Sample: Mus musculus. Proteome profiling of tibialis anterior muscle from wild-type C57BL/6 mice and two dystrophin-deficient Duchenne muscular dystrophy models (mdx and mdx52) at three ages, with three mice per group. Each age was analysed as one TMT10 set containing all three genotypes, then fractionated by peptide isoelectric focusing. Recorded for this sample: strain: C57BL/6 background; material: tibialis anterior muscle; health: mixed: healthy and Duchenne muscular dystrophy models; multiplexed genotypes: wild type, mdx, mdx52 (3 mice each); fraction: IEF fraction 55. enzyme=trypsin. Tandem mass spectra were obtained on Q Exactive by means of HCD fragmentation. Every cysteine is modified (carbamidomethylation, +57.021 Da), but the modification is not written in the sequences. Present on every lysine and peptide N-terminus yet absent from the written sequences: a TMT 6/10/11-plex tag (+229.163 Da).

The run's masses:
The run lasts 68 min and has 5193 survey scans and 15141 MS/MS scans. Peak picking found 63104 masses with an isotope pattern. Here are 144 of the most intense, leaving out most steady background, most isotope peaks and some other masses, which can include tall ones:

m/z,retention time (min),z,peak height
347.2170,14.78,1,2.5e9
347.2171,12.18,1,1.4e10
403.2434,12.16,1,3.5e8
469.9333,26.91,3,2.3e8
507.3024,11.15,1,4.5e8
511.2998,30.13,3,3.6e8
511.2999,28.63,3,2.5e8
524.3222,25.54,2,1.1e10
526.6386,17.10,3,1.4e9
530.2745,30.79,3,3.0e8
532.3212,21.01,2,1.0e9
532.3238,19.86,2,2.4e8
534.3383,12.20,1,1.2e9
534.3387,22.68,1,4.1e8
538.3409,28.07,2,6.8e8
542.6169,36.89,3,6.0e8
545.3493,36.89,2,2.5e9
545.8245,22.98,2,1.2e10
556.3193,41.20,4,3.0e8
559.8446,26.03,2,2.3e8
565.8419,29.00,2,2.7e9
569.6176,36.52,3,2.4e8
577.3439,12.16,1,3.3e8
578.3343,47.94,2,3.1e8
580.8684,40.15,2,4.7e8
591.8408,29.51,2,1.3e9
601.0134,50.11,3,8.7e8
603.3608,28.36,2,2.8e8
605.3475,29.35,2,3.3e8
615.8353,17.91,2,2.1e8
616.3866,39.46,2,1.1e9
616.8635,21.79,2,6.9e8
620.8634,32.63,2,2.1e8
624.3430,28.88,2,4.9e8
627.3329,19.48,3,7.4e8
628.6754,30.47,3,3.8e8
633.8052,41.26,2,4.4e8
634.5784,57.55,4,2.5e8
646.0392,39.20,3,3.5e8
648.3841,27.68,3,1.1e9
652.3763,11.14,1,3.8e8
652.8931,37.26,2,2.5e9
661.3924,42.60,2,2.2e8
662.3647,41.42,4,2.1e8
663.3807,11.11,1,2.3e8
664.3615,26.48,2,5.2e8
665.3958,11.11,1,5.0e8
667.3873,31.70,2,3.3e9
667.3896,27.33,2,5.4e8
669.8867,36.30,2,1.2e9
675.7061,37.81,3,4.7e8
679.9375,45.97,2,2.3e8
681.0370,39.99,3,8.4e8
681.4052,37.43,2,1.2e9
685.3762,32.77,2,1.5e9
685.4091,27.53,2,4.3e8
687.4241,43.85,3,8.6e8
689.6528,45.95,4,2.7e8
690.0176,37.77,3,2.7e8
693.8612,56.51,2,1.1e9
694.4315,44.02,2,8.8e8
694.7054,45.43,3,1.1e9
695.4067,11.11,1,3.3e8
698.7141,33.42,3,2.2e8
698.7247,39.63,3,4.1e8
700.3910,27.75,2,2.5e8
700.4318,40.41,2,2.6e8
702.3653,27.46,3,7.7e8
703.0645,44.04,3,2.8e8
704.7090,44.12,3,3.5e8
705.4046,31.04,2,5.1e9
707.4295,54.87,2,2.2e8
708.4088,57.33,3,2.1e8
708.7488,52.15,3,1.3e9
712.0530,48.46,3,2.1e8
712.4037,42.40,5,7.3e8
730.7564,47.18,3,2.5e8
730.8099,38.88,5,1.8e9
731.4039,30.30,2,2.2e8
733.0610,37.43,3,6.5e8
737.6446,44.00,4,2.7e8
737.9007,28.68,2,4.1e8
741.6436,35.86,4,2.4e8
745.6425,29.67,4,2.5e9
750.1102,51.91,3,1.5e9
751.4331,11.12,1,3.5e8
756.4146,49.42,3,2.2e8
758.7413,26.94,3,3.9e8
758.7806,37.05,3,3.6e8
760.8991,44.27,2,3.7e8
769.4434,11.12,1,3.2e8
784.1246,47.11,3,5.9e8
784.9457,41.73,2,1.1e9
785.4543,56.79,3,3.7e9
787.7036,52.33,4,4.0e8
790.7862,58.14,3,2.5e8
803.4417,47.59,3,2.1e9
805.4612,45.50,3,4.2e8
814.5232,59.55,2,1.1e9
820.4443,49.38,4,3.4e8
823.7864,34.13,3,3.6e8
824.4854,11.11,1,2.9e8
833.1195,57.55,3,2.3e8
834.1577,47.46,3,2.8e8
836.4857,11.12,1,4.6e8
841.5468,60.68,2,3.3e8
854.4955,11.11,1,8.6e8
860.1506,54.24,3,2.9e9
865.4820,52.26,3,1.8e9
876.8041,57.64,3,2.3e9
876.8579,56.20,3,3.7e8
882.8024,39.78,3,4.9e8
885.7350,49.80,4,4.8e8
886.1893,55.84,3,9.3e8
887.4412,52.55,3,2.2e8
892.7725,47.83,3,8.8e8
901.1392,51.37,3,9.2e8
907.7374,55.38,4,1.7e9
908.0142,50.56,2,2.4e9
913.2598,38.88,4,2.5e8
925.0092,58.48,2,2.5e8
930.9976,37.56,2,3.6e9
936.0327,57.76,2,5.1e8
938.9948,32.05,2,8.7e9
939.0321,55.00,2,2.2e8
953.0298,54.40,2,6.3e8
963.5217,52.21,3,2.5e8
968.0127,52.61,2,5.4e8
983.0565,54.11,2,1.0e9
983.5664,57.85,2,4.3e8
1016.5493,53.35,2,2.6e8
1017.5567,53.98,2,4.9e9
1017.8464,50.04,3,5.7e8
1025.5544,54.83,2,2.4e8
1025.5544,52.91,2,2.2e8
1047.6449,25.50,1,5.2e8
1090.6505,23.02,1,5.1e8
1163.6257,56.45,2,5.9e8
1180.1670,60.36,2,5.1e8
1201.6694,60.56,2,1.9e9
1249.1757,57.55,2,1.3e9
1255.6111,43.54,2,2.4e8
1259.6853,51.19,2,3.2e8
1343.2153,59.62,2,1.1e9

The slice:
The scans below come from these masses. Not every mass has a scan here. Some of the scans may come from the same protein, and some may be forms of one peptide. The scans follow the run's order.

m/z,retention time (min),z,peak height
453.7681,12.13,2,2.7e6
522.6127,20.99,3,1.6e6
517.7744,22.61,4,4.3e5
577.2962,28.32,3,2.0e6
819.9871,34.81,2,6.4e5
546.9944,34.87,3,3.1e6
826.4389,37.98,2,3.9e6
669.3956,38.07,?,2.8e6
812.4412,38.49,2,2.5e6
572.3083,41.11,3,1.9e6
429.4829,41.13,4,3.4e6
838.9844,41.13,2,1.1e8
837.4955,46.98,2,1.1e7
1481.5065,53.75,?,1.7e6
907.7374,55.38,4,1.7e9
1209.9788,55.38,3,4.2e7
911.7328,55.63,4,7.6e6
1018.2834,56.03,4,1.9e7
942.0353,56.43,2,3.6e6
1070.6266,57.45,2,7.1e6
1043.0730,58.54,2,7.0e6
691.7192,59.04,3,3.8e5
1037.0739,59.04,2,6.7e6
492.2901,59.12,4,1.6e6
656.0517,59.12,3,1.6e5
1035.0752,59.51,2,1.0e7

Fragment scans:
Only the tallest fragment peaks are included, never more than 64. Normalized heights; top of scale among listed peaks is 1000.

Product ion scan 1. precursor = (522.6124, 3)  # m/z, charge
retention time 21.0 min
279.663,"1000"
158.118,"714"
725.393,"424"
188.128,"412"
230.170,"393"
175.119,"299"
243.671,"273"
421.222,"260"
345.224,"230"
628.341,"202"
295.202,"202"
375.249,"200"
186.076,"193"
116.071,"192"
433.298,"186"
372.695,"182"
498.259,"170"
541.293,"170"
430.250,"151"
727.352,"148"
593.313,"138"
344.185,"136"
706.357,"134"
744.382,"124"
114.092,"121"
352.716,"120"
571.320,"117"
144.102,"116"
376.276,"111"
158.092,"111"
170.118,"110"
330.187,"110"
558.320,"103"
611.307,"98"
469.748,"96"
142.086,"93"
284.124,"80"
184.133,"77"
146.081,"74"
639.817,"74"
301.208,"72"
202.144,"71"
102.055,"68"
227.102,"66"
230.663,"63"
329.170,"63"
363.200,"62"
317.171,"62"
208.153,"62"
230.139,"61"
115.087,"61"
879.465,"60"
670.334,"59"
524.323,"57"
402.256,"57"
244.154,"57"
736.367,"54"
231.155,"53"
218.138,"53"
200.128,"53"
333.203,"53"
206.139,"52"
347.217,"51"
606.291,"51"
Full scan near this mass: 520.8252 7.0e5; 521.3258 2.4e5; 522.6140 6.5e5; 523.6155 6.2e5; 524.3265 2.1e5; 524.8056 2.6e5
Peaks accounted for:
m/z 175.119: y1 +R
m/z 345.224: y3 +GL
m/z 571.320: y5 +PE
m/z 628.341: y6 +G
m/z 725.393: y7 +P
m/z 363.200: y7++
m/z 879.465: y9 +GP
m/z 558.320: b3 +RGD
m/z 279.663: b3++
m/z 344.185: b4++ +E
m/z 744.382: b5 +G
m/z 372.695: b5++
m/z 421.222: b6++ +P
m/z 469.748: b7++ +P
m/z 498.259: b8++ +G
m/z 611.307: b10++ +PE
m/z 639.817: b11++ +G
m/z 158.092: y1-NH3
m/z 541.293: b3-NH3
m/z 670.334: b4-NH3
m/z 727.352: b5-NH3
m/z 227.102: internal-PE
m/z 284.124: internal-EGP
m/z 102.055: imm E
m/z 230.170: whole tag
Call: RGDEGPPGPEGLR
Est. probability: 99%
Source protein: Collagen alpha-1(VI) chain (Col6a1, Q04857)

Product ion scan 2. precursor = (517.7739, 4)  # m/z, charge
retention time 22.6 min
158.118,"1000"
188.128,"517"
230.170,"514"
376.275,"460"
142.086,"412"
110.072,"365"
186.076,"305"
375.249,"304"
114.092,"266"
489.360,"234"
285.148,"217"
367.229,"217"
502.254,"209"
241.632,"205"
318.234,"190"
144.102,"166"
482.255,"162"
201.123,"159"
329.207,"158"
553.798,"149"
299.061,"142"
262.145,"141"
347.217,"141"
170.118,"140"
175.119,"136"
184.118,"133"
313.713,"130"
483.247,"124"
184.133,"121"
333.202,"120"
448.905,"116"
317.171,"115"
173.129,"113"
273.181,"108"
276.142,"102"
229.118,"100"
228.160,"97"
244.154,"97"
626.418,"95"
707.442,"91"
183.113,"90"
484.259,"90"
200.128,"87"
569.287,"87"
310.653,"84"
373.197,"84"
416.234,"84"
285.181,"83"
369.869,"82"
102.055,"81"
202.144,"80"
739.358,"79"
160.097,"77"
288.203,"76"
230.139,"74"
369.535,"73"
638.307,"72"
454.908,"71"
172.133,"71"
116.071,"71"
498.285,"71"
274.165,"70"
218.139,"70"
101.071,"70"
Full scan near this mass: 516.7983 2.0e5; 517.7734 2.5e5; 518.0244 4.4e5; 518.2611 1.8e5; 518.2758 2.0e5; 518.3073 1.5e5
Peaks accounted for:
m/z 376.275: y1 +K
m/z 489.360: y2 +I
m/z 626.418: y3 +H
m/z 313.713: y3++
m/z 367.229: b1 +H
m/z 184.118: b1++
m/z 482.255: b2 +D
m/z 241.632: b2++
m/z 569.287: b3 +S
m/z 285.148: b3++
m/z 484.259: y6-NH3++
m/z 276.142: b3-H2O++
m/z 638.307: b4-H2O
m/z 739.358: b5-H2O
m/z 101.071: imm Q
m/z 102.055: imm E
m/z 110.072: imm H
m/z 230.170: whole tag
Call: HDSSTVEVQDDHIK
Est. probability: 90%
Source protein: AT-rich interactive domain-containing protein 4B (Arid4b, A2CG63)

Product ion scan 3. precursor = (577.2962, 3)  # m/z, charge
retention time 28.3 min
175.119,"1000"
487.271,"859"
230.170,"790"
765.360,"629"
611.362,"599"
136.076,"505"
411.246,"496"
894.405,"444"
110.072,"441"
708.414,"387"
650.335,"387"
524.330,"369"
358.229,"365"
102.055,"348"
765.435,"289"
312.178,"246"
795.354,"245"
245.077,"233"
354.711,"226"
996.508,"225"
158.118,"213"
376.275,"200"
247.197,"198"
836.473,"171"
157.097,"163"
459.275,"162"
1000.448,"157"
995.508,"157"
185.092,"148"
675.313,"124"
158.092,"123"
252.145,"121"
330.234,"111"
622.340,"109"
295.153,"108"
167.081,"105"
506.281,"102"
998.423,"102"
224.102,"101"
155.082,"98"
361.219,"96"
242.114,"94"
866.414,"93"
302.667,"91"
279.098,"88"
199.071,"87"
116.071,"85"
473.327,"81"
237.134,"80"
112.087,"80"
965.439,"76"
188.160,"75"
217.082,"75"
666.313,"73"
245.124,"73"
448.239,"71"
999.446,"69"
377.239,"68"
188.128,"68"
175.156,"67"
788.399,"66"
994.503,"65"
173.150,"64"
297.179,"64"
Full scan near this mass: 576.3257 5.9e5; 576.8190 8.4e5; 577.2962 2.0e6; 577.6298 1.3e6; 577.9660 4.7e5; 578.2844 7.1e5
Peaks accounted for:
m/z 175.119: y1 +R
m/z 312.178: y2 +H
m/z 411.246: y3 +V
m/z 524.330: y4 +I
m/z 611.362: y5 +S
m/z 708.414: y6 +P
m/z 354.711: y6++
m/z 765.435: y7 +G
m/z 836.473: y8 +A
m/z 358.229: b1 +Q
m/z 487.271: b2 +E
m/z 650.335: b3 +Y
m/z 765.360: b4 +D
m/z 894.405: b5 +E
m/z 965.439: b6 +A
m/z 158.092: y1-NH3
m/z 295.153: y2-NH3
m/z 297.179: y5-H2O++
m/z 330.234: a1
m/z 459.275: a2
m/z 622.340: a3
m/z 866.414: a5
m/z 155.082: internal-GP
m/z 157.097: internal-PS-CO
m/z 167.081: internal-PS-H2O
m/z 185.092: internal-PS
m/z 217.082: internal-DE-CO
m/z 224.102: internal-GPS-H2O
m/z 237.134: internal-VH
m/z 242.114: internal-GPS
m/z 245.077: internal-DE
m/z 279.098: internal-YD
m/z 102.055: imm E
m/z 110.072: imm H
m/z 112.087: imm R-NH3
m/z 136.076: imm Y
m/z 230.170: whole tag
Call: QEYDEAGPSIVHR
Est. probability: 99%
Source protein: Actin, aortic smooth muscle (Acta2, P62737) (or a close relative)

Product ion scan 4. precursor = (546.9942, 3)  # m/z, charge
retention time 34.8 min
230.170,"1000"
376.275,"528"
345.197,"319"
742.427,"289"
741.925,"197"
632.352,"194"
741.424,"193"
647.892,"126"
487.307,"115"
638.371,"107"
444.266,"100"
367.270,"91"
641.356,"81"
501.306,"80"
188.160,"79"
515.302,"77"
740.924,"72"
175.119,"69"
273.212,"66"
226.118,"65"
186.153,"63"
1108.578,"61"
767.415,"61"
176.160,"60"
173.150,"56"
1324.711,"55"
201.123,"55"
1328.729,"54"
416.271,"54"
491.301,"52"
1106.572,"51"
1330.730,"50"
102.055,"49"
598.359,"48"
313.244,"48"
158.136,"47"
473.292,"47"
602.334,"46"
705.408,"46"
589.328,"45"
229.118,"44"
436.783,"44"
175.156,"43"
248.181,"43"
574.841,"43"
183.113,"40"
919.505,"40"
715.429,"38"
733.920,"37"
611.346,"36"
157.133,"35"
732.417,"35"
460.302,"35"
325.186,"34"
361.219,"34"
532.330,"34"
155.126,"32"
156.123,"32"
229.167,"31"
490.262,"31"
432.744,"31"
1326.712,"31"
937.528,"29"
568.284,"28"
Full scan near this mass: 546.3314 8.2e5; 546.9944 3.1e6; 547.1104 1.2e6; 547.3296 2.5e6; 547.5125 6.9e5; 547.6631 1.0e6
Peaks accounted for:
m/z 376.275: y1 +K
m/z 491.301: y2 +D
m/z 638.371: y3 +F
m/z 767.415: y4 +E
m/z 598.359: y6++ +AK
m/z 647.892: y7++ +V
m/z 345.197: b1 +D
m/z 444.266: b2 +V
m/z 515.302: b3 +A
m/z 436.783: b4++ +K
m/z 501.306: b5++ +E
m/z 574.841: b6++ +F
m/z 632.352: b7++ +D
m/z 473.292: y2-H2O
m/z 416.271: a2
m/z 487.307: a3
m/z 705.408: internal-AKEF
m/z 102.055: imm E
m/z 230.170: whole tag
Call: DVAKEFDK
Est. probability: 99%
Source protein: Reticulocalbin-3 (Rcn3, Q8BH97)

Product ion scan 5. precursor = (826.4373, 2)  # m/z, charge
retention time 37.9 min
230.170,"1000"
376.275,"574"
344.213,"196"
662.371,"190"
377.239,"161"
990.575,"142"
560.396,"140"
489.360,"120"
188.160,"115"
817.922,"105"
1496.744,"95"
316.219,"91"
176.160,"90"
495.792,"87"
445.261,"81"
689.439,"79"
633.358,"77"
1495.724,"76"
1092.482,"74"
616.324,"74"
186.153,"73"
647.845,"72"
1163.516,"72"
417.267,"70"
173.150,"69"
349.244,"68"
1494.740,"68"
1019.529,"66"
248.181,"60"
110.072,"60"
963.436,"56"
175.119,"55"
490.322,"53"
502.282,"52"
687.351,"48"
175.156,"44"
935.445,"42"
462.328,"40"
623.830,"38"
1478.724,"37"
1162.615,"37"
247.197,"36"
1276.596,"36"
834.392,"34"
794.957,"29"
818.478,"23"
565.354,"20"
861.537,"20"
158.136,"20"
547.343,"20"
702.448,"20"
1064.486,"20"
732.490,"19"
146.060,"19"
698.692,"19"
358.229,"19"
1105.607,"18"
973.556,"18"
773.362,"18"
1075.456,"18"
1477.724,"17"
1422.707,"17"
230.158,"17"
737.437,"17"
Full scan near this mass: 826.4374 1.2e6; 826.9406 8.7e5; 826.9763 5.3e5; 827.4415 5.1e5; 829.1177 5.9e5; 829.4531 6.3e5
Peaks accounted for:
m/z 376.275: y1 +K
m/z 489.360: y2 +L
m/z 560.396: y3 +A
m/z 689.439: y4 +E
m/z 818.478: y5 +E
m/z 344.213: b1 +N
m/z 445.261: b2 +T
m/z 502.282: b3 +G
m/z 616.324: b4 +N
m/z 834.392: b5 +W[Dioxidation]
m/z 963.436: b6 +E
m/z 1092.482: b7 +E
m/z 1163.516: b8 +A
m/z 1276.596: b9 +L
m/z 1019.529: y6-NH3
m/z 1075.456: b7-NH3
m/z 316.219: a1
m/z 417.267: a2
m/z 935.445: a6
m/z 1064.486: a7
m/z 817.922: precursor-NH3++
m/z 230.170: whole tag
Call: NTGNW[Dioxidation]EEALK
Est. probability: 90%
Source protein: tRNA methyltransferase 10 homolog C (Trmt10c, Q3UFY8)

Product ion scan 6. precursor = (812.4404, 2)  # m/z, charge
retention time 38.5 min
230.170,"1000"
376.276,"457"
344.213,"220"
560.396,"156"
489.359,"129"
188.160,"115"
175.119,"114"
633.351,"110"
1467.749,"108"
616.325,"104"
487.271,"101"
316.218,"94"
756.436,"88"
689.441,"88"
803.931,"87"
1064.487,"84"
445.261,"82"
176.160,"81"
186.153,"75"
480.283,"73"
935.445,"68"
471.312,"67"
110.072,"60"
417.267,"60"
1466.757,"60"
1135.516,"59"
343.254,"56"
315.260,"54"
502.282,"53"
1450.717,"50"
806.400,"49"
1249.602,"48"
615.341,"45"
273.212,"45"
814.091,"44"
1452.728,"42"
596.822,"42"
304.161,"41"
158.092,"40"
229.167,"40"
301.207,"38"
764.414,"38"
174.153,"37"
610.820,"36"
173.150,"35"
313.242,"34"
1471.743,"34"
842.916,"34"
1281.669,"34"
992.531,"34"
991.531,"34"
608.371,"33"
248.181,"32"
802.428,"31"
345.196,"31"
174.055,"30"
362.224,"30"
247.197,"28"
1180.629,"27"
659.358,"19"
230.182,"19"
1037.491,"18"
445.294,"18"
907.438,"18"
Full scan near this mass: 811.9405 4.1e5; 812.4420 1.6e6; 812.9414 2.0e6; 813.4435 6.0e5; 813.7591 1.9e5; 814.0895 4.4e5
Relative to scan 5, the neutral mass is about 27.99 Da lighter. The peaks in common include scan 5's b1, b2, b3, b4, y1, y2, y3 and y4. Shifted by that mass: that scan's b5 to 806.400, b6 to 935.445, b7 to 1064.487, b8 to 1135.516.
Peaks accounted for:
m/z 376.276: y1 +K
m/z 489.359: y2 +L
m/z 560.396: y3 +A
m/z 689.441: y4 +E
m/z 344.213: b1 +N
m/z 445.261: b2 +T
m/z 502.282: b3 +G
m/z 616.325: b4 +N
m/z 806.400: b5 +W[Trp->Kynurenin]
m/z 935.445: b6 +E
m/z 1064.487: b7 +E
m/z 1135.516: b8 +A
m/z 991.531: y6-NH3
m/z 316.218: a1
m/z 417.267: a2
m/z 803.931: precursor-NH3++
m/z 230.170: whole tag
m/z 992.531: y6-NH3 13C
Call: NTGNW[Trp->Kynurenin]EEALK
Est. probability: 90%
Source protein: tRNA methyltransferase 10 homolog C (Trmt10c, Q3UFY8)

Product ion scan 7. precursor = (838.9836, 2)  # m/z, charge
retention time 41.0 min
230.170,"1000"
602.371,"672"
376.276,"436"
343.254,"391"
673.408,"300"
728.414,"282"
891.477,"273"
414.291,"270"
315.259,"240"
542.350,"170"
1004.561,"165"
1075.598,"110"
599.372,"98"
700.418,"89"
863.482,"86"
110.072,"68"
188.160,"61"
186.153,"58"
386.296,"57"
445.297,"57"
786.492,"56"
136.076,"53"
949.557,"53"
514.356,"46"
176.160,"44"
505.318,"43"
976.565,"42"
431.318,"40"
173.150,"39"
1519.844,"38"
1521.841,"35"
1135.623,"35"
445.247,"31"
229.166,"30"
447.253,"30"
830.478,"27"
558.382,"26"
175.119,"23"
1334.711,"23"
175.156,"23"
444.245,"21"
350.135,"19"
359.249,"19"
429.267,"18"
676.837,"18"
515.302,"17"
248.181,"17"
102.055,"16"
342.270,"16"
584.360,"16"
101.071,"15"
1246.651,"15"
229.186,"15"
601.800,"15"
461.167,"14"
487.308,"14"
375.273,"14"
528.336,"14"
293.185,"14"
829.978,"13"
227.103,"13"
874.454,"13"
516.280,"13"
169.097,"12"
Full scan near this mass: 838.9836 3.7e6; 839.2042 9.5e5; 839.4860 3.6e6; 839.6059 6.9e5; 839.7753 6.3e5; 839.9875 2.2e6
Peaks accounted for:
m/z 376.276: y1 +K
m/z 505.318: y2 +E
m/z 602.371: y3 +P
m/z 673.408: y4 +A
m/z 786.492: y5 +I
m/z 949.557: y6 +Y
m/z 1135.623: y8 +GE
m/z 1334.711: y10 +AQ
m/z 343.254: b1 +L
m/z 414.291: b2 +A
m/z 542.350: b3 +Q
m/z 599.372: b4 +G
m/z 728.414: b5 +E
m/z 891.477: b6 +Y
m/z 1004.561: b7 +I
m/z 1075.598: b8 +A
m/z 359.249: y1-NH3
m/z 487.308: y2-H2O
m/z 584.360: y3-H2O
m/z 1246.651: y9-NH3
m/z 874.454: b6-NH3
m/z 315.259: a1
m/z 386.296: a2
m/z 514.356: a3
m/z 700.418: a5
m/z 863.482: a6
m/z 976.565: a7
m/z 829.978: precursor-H2O++
m/z 830.478: precursor-NH3++
m/z 169.097: internal-AP
m/z 227.103: internal-PE
m/z 350.135: internal-GEY
m/z 445.247: internal-YIAP
m/z 101.071: imm Q
m/z 102.055: imm E
m/z 136.076: imm Y
m/z 230.170: whole tag
Call: LAQGEYIAPEK
Est. probability: 99%
Source protein: Long-chain-fatty-acid--CoA ligase 1 (Acsl1, P41216) (or a close relative)

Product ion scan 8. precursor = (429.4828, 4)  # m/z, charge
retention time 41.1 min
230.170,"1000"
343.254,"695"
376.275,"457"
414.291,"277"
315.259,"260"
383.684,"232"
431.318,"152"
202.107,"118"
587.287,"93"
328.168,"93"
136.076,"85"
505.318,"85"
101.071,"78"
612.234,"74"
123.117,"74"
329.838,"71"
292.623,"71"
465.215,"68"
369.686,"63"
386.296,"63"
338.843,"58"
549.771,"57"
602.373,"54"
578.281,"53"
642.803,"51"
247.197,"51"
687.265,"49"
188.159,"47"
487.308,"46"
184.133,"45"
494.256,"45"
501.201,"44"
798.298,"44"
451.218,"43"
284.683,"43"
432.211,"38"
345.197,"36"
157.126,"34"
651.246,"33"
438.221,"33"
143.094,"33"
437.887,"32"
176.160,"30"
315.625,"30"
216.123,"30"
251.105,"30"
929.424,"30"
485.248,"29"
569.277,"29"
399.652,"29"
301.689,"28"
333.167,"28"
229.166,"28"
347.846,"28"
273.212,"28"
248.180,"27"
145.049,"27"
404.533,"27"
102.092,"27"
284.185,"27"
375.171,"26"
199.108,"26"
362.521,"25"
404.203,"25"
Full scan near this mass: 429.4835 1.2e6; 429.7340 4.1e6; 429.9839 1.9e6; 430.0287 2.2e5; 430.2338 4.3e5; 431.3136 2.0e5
Compared with scan 7, this peptide measures about 37.95 Da heavier. Recurring here: that scan's b1, b2, y1, y2 and y3. Shifted by that mass: scan 7's b6 to 929.424.
Peaks accounted for:
m/z 376.275: y1 +K
m/z 505.318: y2 +E
m/z 602.373: y3 +P
m/z 301.689: y3++
m/z 587.287: y8++
m/z 343.254: b1 +L
m/z 414.291: b2 +A
m/z 929.424: b6
m/z 487.308: y2-H2O
m/z 549.771: y7-H2O++
m/z 578.281: y8-H2O++
m/z 642.803: y9-NH3++
m/z 315.259: a1
m/z 386.296: a2
m/z 101.071: imm Q
m/z 136.076: imm Y
m/z 230.170: whole tag
Call: LAQGEYIAPEK + a calcium ion in place of two protons (+37.947 Da) (site open)
Est. probability: 90%
Source protein: Long-chain-fatty-acid--CoA ligase 1 (Acsl1, P41216) (or a close relative)

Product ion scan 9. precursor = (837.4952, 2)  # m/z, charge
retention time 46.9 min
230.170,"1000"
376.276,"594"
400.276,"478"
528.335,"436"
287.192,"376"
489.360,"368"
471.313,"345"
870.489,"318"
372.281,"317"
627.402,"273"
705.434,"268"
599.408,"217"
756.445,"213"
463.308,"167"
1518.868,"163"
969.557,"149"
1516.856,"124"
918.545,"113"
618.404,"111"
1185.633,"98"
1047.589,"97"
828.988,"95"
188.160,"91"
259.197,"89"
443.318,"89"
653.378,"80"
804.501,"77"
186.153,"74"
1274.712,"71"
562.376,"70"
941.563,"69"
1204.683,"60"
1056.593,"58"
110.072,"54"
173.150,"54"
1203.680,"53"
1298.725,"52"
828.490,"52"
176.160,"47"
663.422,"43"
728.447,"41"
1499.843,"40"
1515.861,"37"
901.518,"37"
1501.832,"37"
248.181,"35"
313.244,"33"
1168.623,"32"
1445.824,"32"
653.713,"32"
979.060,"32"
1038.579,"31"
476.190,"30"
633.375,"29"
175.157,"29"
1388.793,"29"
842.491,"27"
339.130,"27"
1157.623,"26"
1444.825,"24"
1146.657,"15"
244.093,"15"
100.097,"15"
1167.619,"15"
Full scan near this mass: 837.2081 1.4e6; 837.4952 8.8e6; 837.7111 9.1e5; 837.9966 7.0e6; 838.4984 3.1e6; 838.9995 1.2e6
Peaks accounted for:
m/z 376.276: y1 +K
m/z 489.360: y2 +L
m/z 618.404: y3 +E
m/z 705.434: y4 +S
m/z 804.501: y5 +V
m/z 918.545: y6 +N
m/z 1047.589: y7 +E
m/z 1146.657: y8 +V
m/z 1203.680: y9 +G
m/z 1274.712: y10 +A
m/z 287.192: b1 +G
m/z 400.276: b2 +L
m/z 471.313: b3 +A
m/z 528.335: b4 +G
m/z 627.402: b5 +V
m/z 756.445: b6 +E
m/z 870.489: b7 +N
m/z 969.557: b8 +V
m/z 1056.593: b9 +S
m/z 1185.633: b10 +E
m/z 1298.725: b11 +L
m/z 901.518: y6-NH3
m/z 1038.579: b9-H2O
m/z 1167.619: b10-H2O
m/z 259.197: a1
m/z 372.281: a2
m/z 443.318: a3
m/z 599.408: a5
m/z 728.447: a6
m/z 842.491: a7
m/z 941.563: a8
m/z 828.490: precursor-H2O++
m/z 828.988: precursor-NH3++
m/z 244.093: internal-EN
m/z 230.170: whole tag
m/z 1204.683: y9 13C
Call: GLAGVENVSELK
Est. probability: 99%
Source protein: Glycogen phosphorylase, muscle form (Pygm, Q9WUB3)

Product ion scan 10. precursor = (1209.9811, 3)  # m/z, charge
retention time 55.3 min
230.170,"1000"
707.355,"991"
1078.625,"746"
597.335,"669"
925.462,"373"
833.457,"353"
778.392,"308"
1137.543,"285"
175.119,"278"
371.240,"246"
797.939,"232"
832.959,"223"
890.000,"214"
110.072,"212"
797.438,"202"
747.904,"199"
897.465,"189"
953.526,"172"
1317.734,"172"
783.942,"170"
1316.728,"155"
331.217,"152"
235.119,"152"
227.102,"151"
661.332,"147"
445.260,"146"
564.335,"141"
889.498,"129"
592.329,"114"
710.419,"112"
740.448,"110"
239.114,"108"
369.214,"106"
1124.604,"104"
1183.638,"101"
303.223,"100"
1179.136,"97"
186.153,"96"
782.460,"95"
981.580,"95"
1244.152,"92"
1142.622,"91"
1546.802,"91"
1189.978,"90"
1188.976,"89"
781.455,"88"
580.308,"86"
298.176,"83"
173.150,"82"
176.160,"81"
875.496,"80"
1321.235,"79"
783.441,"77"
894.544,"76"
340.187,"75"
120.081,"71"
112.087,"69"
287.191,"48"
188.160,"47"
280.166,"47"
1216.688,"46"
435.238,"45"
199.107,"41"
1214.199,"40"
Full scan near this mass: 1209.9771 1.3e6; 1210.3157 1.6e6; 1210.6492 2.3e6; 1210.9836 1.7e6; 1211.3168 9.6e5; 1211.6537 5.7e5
Peaks accounted for:
m/z 175.119: y1 +R
m/z 435.238: y3 +LM[Oxidation]
m/z 661.332: y5 +PE
m/z 1142.622: y10
m/z 331.217: b1 +T
m/z 445.260: b2 +N
m/z 592.329: b3 +F
m/z 707.355: b4 +D
m/z 778.392: b5 +A
m/z 925.462: b6 +F
m/z 1137.543: b8 +PD
m/z 747.904: b9++ +K
m/z 797.438: b10++ +V
m/z 832.959: b11++ +A
m/z 889.498: b12++ +I
m/z 953.526: b13++ +Q
m/z 1124.604: b16++ +LND
m/z 371.240: y3-CH4SO
m/z 597.335: y5-CH4SO
m/z 710.419: y6-CH4SO
m/z 781.455: y7-CH4SO
m/z 894.544: y8-CH4SO
m/z 1078.625: y10-CH4SO
m/z 1316.728: y12-CH4SO
m/z 303.223: a1
m/z 564.335: a3
m/z 897.465: a6
m/z 280.166: internal-PSL-H2O
m/z 298.176: internal-PSL
m/z 340.187: internal-IPE
m/z 369.214: internal-PSLA
m/z 740.448: internal-PDKVA
m/z 110.072: imm H
m/z 112.087: imm R-NH3
m/z 120.081: imm F
m/z 230.170: whole tag
m/z 797.939: b10++ 13C
m/z 833.457: b11++ 13C
m/z 890.000: b12++ 13C
m/z 1317.734: y12-CH4SO 13C
Call: TNFDAFPDKVAIQLNDTHPSLAIPELM[Oxidation]R
Est. probability: 99%
Source protein: Glycogen phosphorylase, muscle form (Pygm, Q9WUB3)

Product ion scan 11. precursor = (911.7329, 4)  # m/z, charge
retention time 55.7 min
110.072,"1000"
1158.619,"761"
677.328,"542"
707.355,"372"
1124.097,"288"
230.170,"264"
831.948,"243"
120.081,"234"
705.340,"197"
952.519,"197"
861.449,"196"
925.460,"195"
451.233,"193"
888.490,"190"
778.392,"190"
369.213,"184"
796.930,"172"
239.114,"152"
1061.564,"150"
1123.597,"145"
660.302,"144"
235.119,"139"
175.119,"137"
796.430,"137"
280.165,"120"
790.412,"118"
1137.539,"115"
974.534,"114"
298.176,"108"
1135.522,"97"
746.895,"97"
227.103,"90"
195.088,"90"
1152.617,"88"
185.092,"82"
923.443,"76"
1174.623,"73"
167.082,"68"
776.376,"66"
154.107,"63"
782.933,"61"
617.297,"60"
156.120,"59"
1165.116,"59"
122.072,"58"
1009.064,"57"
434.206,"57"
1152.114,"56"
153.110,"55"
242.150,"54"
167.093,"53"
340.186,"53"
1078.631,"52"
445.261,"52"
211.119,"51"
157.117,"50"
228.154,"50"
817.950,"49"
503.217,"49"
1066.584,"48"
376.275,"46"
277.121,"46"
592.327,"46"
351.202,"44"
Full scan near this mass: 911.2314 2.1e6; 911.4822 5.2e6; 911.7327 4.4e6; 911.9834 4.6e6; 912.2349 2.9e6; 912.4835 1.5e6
Relative to scan 10, this peptide measures about 15.98 Da heavier. Recurring here: scan 10's b2, b3, b4, b5, b6, b8 and y1. Shifted by that mass: that scan's y5 to 677.328, y10 to 1158.619.
Peaks accounted for:
m/z 175.119: y1 +R
m/z 451.233: y3 +LM[Dioxidation]
m/z 677.328: y5 +PE
m/z 790.412: y6 +I
m/z 861.449: y7 +A
m/z 974.534: y8 +L
m/z 1061.564: y9 +S
m/z 1158.619: y10 +P
m/z 445.261: b2 +TN
m/z 592.327: b3 +F
m/z 707.355: b4 +D
m/z 778.392: b5 +A
m/z 925.460: b6 +F
m/z 1137.539: b8 +PD
m/z 434.206: y3-NH3
m/z 660.302: y5-NH3
m/z 167.082: internal-PS-H2O
m/z 185.092: internal-PS
m/z 211.119: internal-TH-CO
m/z 227.103: internal-PE
m/z 235.119: internal-HP
m/z 239.114: internal-TH
m/z 242.150: internal-IQ
m/z 277.121: internal-LM[Dioxidation]
m/z 280.165: internal-PSL-H2O
m/z 298.176: internal-PSL
m/z 340.186: internal-IPE
m/z 369.213: internal-PSLA
m/z 503.217: internal-PELM[Dioxidation]
m/z 110.072: imm H
m/z 120.081: imm F
m/z 230.170: whole tag
Call: TNFDAFPDKVAIQLNDTHPSLAIPELM[Dioxidation]R
Est. probability: 85%
Other contenders: other (15%)
Source protein: Glycogen phosphorylase, muscle form (Pygm, Q9WUB3)

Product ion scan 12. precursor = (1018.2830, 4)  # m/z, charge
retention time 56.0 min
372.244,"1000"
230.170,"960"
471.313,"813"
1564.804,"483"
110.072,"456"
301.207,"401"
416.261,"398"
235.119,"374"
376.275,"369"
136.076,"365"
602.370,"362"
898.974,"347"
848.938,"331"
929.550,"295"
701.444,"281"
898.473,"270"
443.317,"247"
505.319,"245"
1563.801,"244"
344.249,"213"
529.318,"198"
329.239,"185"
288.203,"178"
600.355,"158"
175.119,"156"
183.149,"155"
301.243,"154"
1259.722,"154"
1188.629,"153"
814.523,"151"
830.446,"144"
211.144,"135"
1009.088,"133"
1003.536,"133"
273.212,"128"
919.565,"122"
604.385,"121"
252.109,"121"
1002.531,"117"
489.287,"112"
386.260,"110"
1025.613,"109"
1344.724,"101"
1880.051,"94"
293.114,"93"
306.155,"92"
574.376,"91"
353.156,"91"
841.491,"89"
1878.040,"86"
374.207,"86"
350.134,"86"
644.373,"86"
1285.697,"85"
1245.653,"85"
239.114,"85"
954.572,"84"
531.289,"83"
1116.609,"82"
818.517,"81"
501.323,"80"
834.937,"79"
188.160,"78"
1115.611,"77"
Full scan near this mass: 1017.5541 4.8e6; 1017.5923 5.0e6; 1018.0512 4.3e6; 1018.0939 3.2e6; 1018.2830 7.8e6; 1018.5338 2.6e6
Peaks accounted for:
m/z 175.119: y1 +R
m/z 416.261: y4 +LAG
m/z 531.289: y5 +D
m/z 644.373: y6 +L
m/z 489.287: b3 +TTG
m/z 602.370: b4 +I
m/z 701.444: b5 +V
m/z 814.523: b6 +L
m/z 929.550: b7 +D
m/z 1188.629: b10 +SGD
m/z 1245.653: b11 +G
m/z 1344.724: b12 +V
m/z 848.938: b15++ +THN
m/z 898.473: b16++ +V
m/z 1003.536: b18++ +PI
m/z 1564.804: b14-H2O
m/z 574.376: a4
m/z 306.155: internal-PHA
m/z 350.134: internal-YEG
m/z 353.156: internal-THN
m/z 374.207: internal-PIY
m/z 110.072: imm H
m/z 136.076: imm Y
m/z 230.170: whole tag
m/z 898.974: b16++ 13C
Call: TTGIVLDSGDGVTHNVPIYEGYALPHAIM[Oxidation]RLDLAGR isolated at M+3
Est. probability: 50%
Other contenders: TTGIVLDSGDGVTHN[Deamidated]VPIYEGYALPHAIM[Oxidation]RLDLAGR isolated at M+2 (15%); TTGIVLDSGDGVTHNVPIYEGYALP[Oxidation]HAIMRLDLAGR isolated at M+3 (10%); TTGIVLDSGDGVTHNVP[Oxidation]IYEGYALPHAIMRLDLAGR isolated at M+3 (5%); other (20%)
Source protein: Actin, aortic smooth muscle (Acta2, P62737) (or a close relative)

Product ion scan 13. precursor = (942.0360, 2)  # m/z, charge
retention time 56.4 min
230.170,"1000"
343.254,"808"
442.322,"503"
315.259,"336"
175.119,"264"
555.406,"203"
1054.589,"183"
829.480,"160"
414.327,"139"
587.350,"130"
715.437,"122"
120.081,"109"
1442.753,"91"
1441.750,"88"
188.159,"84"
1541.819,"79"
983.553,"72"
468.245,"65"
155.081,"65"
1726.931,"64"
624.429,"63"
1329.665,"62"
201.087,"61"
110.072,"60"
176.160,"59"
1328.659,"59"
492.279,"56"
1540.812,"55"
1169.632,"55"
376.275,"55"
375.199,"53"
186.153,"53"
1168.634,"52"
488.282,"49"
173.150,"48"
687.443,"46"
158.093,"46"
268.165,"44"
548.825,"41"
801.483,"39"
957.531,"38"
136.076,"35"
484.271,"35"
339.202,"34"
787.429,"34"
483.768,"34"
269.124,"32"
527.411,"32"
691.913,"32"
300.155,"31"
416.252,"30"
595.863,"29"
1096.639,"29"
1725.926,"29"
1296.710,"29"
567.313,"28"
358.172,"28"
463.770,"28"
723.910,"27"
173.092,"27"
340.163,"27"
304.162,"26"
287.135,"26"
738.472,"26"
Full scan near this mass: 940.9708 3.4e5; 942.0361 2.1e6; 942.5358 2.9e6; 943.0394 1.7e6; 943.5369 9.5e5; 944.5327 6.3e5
Peaks accounted for:
m/z 175.119: y1 +R
m/z 304.162: y2 +E
m/z 375.199: y3 +A
m/z 488.282: y4 +I
m/z 587.350: y5 +V
m/z 787.429: y7 +AE
m/z 957.531: y9 +GL
m/z 1054.589: y10 +P
m/z 1168.634: y11 +N
m/z 1328.659: y12 +C
m/z 1441.750: y13 +L
m/z 1540.812: y14 +V
m/z 343.254: b1 +L
m/z 442.322: b2 +V
m/z 555.406: b3 +L
m/z 715.437: b4 +C
m/z 829.480: b5 +N
m/z 983.553: b7 +PG
m/z 1096.639: b8 +L
m/z 1296.710: b10 +AE
m/z 158.093: y1-NH3
m/z 287.135: y2-NH3
m/z 358.172: y3-NH3
m/z 315.259: a1
m/z 414.327: a2
m/z 527.411: a3
m/z 687.443: a4
m/z 801.483: a5
m/z 155.081: internal-PG
m/z 173.092: internal-AE-CO
m/z 201.087: internal-AE
m/z 268.165: internal-PGL
m/z 269.124: internal-NPG
m/z 300.155: internal-AEV
m/z 339.202: internal-PGLA
m/z 468.245: internal-PGLAE
m/z 567.313: internal-PGLAEV
m/z 230.170: whole tag
m/z 1169.632: y11 13C
m/z 1329.665: y12 13C
m/z 1442.753: y13 13C
m/z 1541.819: y14 13C
Call: LVLCNPGLAEVIAER
Est. probability: 99%
Source protein: Glycogen phosphorylase, muscle form (Pygm, Q9WUB3)

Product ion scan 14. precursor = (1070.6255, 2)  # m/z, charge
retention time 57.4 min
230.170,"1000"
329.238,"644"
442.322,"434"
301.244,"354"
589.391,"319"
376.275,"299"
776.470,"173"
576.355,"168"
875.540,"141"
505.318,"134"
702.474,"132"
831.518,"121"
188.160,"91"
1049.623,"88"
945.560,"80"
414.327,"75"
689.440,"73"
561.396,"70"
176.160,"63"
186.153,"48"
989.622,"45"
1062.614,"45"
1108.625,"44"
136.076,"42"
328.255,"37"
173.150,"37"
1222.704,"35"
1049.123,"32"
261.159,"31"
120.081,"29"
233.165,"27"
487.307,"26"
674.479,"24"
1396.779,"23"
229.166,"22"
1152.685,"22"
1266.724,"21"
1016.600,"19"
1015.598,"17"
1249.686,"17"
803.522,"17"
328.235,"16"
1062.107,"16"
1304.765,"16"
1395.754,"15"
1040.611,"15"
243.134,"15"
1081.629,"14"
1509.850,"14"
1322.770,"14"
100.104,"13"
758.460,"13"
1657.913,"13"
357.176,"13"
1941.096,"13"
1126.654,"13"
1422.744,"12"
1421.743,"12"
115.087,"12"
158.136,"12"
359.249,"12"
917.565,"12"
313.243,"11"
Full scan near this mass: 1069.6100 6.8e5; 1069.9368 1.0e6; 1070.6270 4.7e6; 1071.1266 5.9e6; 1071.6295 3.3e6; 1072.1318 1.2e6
Peaks accounted for:
m/z 376.275: y1 +K
m/z 505.318: y2 +E
m/z 576.355: y3 +A
m/z 689.440: y4 +L
m/z 776.470: y5 +S
m/z 875.540: y6 +V
m/z 329.238: b1 +V
m/z 442.322: b2 +I
m/z 589.391: b3 +F
m/z 702.474: b4 +L
m/z 831.518: b5 +E
m/z 945.560: b6 +N
m/z 1108.625: b7 +Y
m/z 359.249: y1-NH3
m/z 487.307: y2-H2O
m/z 758.460: y5-H2O
m/z 301.244: a1
m/z 414.327: a2
m/z 561.396: a3
m/z 674.479: a4
m/z 803.522: a5
m/z 917.565: a6
m/z 233.165: internal-IF-CO
m/z 243.134: internal-LE
m/z 261.159: internal-IF
m/z 357.176: internal-LEN
m/z 120.081: imm F
m/z 136.076: imm Y
m/z 230.170: whole tag
Call: VIFLENYRVSLAEK isolated at M+1
Est. probability: 90%
Source protein: Glycogen phosphorylase, muscle form (Pygm, Q9WUB3) (or a close relative)

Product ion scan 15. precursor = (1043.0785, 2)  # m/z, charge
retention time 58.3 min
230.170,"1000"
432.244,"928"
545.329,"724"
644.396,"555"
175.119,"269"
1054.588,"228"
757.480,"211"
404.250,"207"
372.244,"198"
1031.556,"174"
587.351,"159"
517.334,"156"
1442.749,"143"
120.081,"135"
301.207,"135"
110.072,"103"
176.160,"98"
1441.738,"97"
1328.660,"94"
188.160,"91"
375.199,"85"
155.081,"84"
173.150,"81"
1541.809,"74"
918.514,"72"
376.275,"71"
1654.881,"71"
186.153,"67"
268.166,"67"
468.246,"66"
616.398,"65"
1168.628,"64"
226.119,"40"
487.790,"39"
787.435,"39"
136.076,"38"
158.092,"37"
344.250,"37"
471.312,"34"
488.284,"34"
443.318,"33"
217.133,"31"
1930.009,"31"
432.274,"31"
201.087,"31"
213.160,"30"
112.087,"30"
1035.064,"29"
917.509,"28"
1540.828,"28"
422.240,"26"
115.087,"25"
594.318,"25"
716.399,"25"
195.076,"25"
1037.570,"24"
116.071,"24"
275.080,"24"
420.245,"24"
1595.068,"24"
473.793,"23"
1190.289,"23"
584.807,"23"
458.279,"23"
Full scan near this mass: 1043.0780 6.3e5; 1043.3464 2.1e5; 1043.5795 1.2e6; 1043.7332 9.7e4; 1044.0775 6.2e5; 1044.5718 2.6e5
Relative to scan 13, the neutral mass is about 202.09 Da heavier. Shared peaks include that scan's y4, y5, y7, y10, y11, y12, y13 and y14. Shifted by that mass: that scan's b1 to 545.329 (b2 here), b2 to 644.396 (b3 here), b3 to 757.480 (b4 here), b4 to 917.509 (b5 here), b5 to 1031.556 (b6 here).
Peaks accounted for:
m/z 175.119: y1 +R
m/z 375.199: y3 +AE
m/z 488.284: y4 +I
m/z 587.351: y5 +V
m/z 716.399: y6 +E
m/z 787.435: y7 +A
m/z 1054.588: y10 +PGL
m/z 1168.628: y11 +N
m/z 1328.660: y12 +C
m/z 1441.738: y13 +L
m/z 1540.828: y14 +V
m/z 432.244: b1 +W[Oxidation]
m/z 545.329: b2 +L
m/z 644.396: b3 +V
m/z 757.480: b4 +L
m/z 917.509: b5 +C
m/z 1031.556: b6 +N
m/z 158.092: y1-NH3
m/z 1037.570: y10-NH3
m/z 404.250: a1
m/z 517.334: a2
m/z 616.398: a3
m/z 155.081: internal-PG
m/z 201.087: internal-AE
m/z 213.160: internal-LV
m/z 268.166: internal-PGL
m/z 275.080: internal-CN
m/z 468.246: internal-PGLAE
m/z 112.087: imm R-NH3
m/z 230.170: whole tag
m/z 1442.749: y13 13C
Call: W[Oxidation]LVLCNPGLAEVIAER
Est. probability: 90%
Source protein: Glycogen phosphorylase, muscle form (Pygm, Q9WUB3)

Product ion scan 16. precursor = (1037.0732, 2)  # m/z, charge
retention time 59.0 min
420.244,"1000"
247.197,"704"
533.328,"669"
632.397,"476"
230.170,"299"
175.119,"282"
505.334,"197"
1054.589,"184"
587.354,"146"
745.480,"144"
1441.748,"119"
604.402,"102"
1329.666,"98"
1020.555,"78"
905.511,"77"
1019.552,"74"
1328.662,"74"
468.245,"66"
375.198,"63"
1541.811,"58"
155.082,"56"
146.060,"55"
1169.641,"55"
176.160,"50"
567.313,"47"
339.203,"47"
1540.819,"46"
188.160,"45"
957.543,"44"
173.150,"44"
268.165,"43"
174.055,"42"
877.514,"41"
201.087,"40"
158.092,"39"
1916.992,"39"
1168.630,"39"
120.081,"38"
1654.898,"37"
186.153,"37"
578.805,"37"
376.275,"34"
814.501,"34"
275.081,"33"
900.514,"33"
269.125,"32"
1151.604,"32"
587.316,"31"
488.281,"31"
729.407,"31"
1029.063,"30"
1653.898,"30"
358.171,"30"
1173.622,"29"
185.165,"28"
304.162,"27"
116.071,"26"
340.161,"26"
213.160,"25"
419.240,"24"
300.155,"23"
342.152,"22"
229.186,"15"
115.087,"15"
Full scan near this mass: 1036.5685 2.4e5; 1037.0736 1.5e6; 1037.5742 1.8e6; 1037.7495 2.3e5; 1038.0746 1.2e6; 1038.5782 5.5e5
Compared with scan 15, this peptide measures about 12.01 Da lighter. Recurring here: that scan's y3, y4, y5, y10, y11, y12, y13 and y14. Shifted by that mass: scan 15's b1 to 420.244, b2 to 533.328, b3 to 632.397, b4 to 745.480, b5 to 905.511.
Peaks accounted for:
m/z 175.119: y1 +R
m/z 304.162: y2 +E
m/z 375.198: y3 +A
m/z 488.281: y4 +I
m/z 587.354: y5 +V
m/z 900.514: y8 +LAE
m/z 957.543: y9 +G
m/z 1054.589: y10 +P
m/z 1168.630: y11 +N
m/z 1328.662: y12 +C
m/z 1441.748: y13 +L
m/z 1540.819: y14 +V
m/z 1653.898: y15 +L
m/z 420.244: b1 +W[Trp->Kynurenin]
m/z 533.328: b2 +L
m/z 632.397: b3 +V
m/z 745.480: b4 +L
m/z 905.511: b5 +C
m/z 1019.552: b6 +N
m/z 1173.622: b8 +PG
m/z 158.092: y1-NH3
m/z 358.171: y3-NH3
m/z 1151.604: y11-NH3
m/z 505.334: a2
m/z 604.402: a3
m/z 877.514: a5
m/z 155.082: internal-PG
m/z 185.165: internal-LV-CO
m/z 201.087: internal-AE
m/z 213.160: internal-LV
m/z 268.165: internal-PGL
m/z 269.125: internal-NPG
m/z 275.081: internal-CN
m/z 300.155: internal-AEV
m/z 339.203: internal-PGLA
m/z 468.245: internal-PGLAE
m/z 567.313: internal-PGLAEV
m/z 230.170: whole tag
m/z 1020.555: b6 13C
m/z 1169.641: y11 13C
m/z 1329.666: y12 13C
m/z 1541.811: y14 13C
m/z 1654.898: y15 13C
Call: W[Trp->Kynurenin]LVLCNPGLAEVIAER
Est. probability: 90%
Source protein: Glycogen phosphorylase, muscle form (Pygm, Q9WUB3)

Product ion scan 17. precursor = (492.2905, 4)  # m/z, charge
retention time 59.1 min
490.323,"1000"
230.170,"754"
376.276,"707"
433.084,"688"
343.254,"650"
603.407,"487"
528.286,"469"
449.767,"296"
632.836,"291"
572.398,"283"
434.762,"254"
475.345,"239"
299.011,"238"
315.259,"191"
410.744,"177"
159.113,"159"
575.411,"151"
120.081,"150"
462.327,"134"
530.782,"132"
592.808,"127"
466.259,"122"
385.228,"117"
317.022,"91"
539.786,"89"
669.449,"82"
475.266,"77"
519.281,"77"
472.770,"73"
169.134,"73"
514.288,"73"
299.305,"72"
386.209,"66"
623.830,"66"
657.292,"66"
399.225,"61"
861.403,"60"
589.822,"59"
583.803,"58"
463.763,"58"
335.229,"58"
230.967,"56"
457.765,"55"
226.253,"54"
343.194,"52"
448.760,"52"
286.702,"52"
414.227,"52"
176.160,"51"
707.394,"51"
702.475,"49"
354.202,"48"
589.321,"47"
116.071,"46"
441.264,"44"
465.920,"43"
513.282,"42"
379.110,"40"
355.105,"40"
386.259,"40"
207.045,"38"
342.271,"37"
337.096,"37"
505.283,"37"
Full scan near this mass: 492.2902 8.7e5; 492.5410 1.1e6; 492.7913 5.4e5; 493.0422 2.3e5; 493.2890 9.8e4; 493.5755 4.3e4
Peaks accounted for:
m/z 376.276: y1 +K
m/z 475.345: y2 +V
m/z 572.398: y3 +P
m/z 286.702: y3++
m/z 669.449: y4 +P
m/z 335.229: y4++
m/z 475.266: y6++ +E[Cation:K]L
m/z 539.786: y7++ +E
m/z 589.321: y8++ +V
m/z 632.836: y9++ +S
m/z 343.254: b1 +I
m/z 490.323: b2 +F
m/z 603.407: b3 +I
m/z 702.475: b4 +V
m/z 466.259: y6-H2O++
m/z 530.782: y7-H2O++
m/z 623.830: y9-H2O++
m/z 315.259: a1
m/z 462.327: a2
m/z 575.411: a3
m/z 120.081: imm F
m/z 230.170: whole tag
m/z 589.822: y8++ 13C
Call: IFIVSVEELPPVK with a potassium ion in place of a proton (+37.956 Da); the site is not settled
Est. probability: 90%
Source protein: Obscurin-like 1 (Obsl1, F7AGE9)

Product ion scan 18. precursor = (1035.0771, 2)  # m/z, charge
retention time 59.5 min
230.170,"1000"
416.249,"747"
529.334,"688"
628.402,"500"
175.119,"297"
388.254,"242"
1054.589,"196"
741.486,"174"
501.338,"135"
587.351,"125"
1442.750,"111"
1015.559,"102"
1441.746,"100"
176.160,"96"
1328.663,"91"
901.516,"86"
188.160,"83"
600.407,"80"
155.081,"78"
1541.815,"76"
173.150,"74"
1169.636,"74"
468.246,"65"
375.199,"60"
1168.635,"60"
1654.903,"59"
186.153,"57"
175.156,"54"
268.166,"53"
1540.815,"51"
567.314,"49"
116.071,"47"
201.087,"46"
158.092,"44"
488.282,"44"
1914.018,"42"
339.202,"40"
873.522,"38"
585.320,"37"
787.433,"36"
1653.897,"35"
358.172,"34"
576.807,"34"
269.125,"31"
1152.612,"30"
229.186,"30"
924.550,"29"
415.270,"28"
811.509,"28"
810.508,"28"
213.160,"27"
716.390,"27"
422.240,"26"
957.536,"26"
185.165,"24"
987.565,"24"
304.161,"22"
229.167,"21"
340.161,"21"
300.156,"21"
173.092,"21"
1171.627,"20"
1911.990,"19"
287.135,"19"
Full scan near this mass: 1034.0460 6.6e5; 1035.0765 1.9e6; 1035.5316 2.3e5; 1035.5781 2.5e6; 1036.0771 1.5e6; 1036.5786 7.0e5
Compared with scan 16, the neutral mass is about 3.99 Da lighter. Shared peaks include scan 16's y5, y9, y10, y11, y12, y13, y14 and y15. Moved by the same mass: that scan's b1 to 416.249, b2 to 529.334, b3 to 628.402, b4 to 741.486, b5 to 901.516.
Peaks accounted for:
m/z 175.119: y1 +R
m/z 304.161: y2 +E
m/z 375.199: y3 +A
m/z 488.282: y4 +I
m/z 587.351: y5 +V
m/z 716.390: y6 +E
m/z 787.433: y7 +A
m/z 957.536: y9 +GL
m/z 1054.589: y10 +P
m/z 1168.635: y11 +N
m/z 1328.663: y12 +C
m/z 1441.746: y13 +L
m/z 1540.815: y14 +V
m/z 1653.897: y15 +L
m/z 416.249: b1 +W
m/z 529.334: b2 +L
m/z 628.402: b3 +V
m/z 741.486: b4 +L
m/z 901.516: b5 +C
m/z 1015.559: b6 +N
m/z 1169.636: b8 +PG
m/z 158.092: y1-NH3
m/z 287.135: y2-NH3
m/z 358.172: y3-NH3
m/z 1152.612: b8-NH3
m/z 388.254: a1
m/z 501.338: a2
m/z 600.407: a3
m/z 873.522: a5
m/z 987.565: a6
m/z 155.081: internal-PG
m/z 173.092: internal-AE-CO
m/z 185.165: internal-LV-CO
m/z 201.087: internal-AE
m/z 213.160: internal-LV
m/z 268.166: internal-PGL
m/z 269.125: internal-NPG
m/z 300.156: internal-AEV
m/z 339.202: internal-PGLA
m/z 468.246: internal-PGLAE
m/z 567.314: internal-PGLAEV
m/z 230.170: whole tag
m/z 1442.750: y13 13C
m/z 1541.815: y14 13C
m/z 1654.903: y15 13C
Call: WLVLCNPGLAEVIAER
Est. probability: 99%
Source protein: Glycogen phosphorylase, muscle form (Pygm, Q9WUB3)

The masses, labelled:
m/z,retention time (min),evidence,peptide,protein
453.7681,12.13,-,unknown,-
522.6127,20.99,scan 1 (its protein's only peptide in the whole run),RGDEGPPGPEGLR,Col6a1 (rests on one peptide)
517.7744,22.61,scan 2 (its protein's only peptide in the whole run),HDSSTVEVQDDHIK,Arid4b (rests on one peptide)
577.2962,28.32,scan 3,QEYDEAGPSIVHR,Acta2 (or a close relative)
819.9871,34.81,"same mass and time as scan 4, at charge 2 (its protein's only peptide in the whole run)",DVAKEFDK,Rcn3 (rests on one peptide)
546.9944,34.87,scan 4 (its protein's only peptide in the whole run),DVAKEFDK,Rcn3 (rests on one peptide)
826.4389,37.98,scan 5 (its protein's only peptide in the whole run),NTGNW[Dioxidation]EEALK,Trmt10c (rests on one peptide)
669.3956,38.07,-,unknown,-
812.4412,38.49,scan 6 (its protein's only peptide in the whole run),NTGNW[Trp->Kynurenin]EEALK,Trmt10c (rests on one peptide)
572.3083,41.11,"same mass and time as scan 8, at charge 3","LAQGEYIAPEK, carrying a calcium ion in place of two protons (+37.947 Da) at an undetermined site",Acsl1 (or a close relative)
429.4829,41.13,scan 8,"LAQGEYIAPEK, carrying a calcium ion in place of two protons (+37.947 Da) at an undetermined site",Acsl1 (or a close relative)
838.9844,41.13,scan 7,LAQGEYIAPEK,Acsl1 (or a close relative)
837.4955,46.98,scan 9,GLAGVENVSELK,Pygm
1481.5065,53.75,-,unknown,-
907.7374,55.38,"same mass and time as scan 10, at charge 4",TNFDAFPDKVAIQLNDTHPSLAIPELM[Oxidation]R,Pygm
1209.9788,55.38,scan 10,TNFDAFPDKVAIQLNDTHPSLAIPELM[Oxidation]R,Pygm
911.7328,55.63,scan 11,TNFDAFPDKVAIQLNDTHPSLAIPELM[Dioxidation]R,Pygm
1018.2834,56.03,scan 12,TTGIVLDSGDGVTHNVPIYEGYALPHAIM[Oxidation]RLDLAGR isolated at M+3 (modification uncertain),Acta2 (or a close relative)
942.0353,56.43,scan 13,LVLCNPGLAEVIAER,Pygm
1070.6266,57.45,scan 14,VIFLENYRVSLAEK isolated at M+1,Pygm (or a close relative)
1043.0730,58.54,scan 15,W[Oxidation]LVLCNPGLAEVIAER,Pygm
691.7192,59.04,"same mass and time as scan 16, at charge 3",W[Trp->Kynurenin]LVLCNPGLAEVIAER,Pygm
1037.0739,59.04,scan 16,W[Trp->Kynurenin]LVLCNPGLAEVIAER,Pygm
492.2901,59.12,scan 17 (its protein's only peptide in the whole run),IFIVSVEELPPVK + a potassium ion in place of a proton (+37.956 Da) (site open),Obsl1 (rests on one peptide)
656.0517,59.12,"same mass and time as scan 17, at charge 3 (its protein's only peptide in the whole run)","IFIVSVEELPPVK, carrying a potassium ion in place of a proton (+37.956 Da) at an undetermined site",Obsl1 (rests on one peptide)
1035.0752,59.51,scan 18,WLVLCNPGLAEVIAER,Pygm

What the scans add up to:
- Scans 3 and 12: 2 peptides of Actin, aortic smooth muscle (Acta2, P62737). These scans cover residues 150-185 and 362-374 of its 377 residues. Each could also come from a close relative.
- Scans 9, 10, 11, 13, 14, 15, 16 and 18: 5 peptides of Glycogen phosphorylase, muscle form (Pygm, Q9WUB3). These scans cover residues 18-29, 325-352, 492-507 and 643-656 of its 842 residues. 1 of the peptides could also come from a close relative.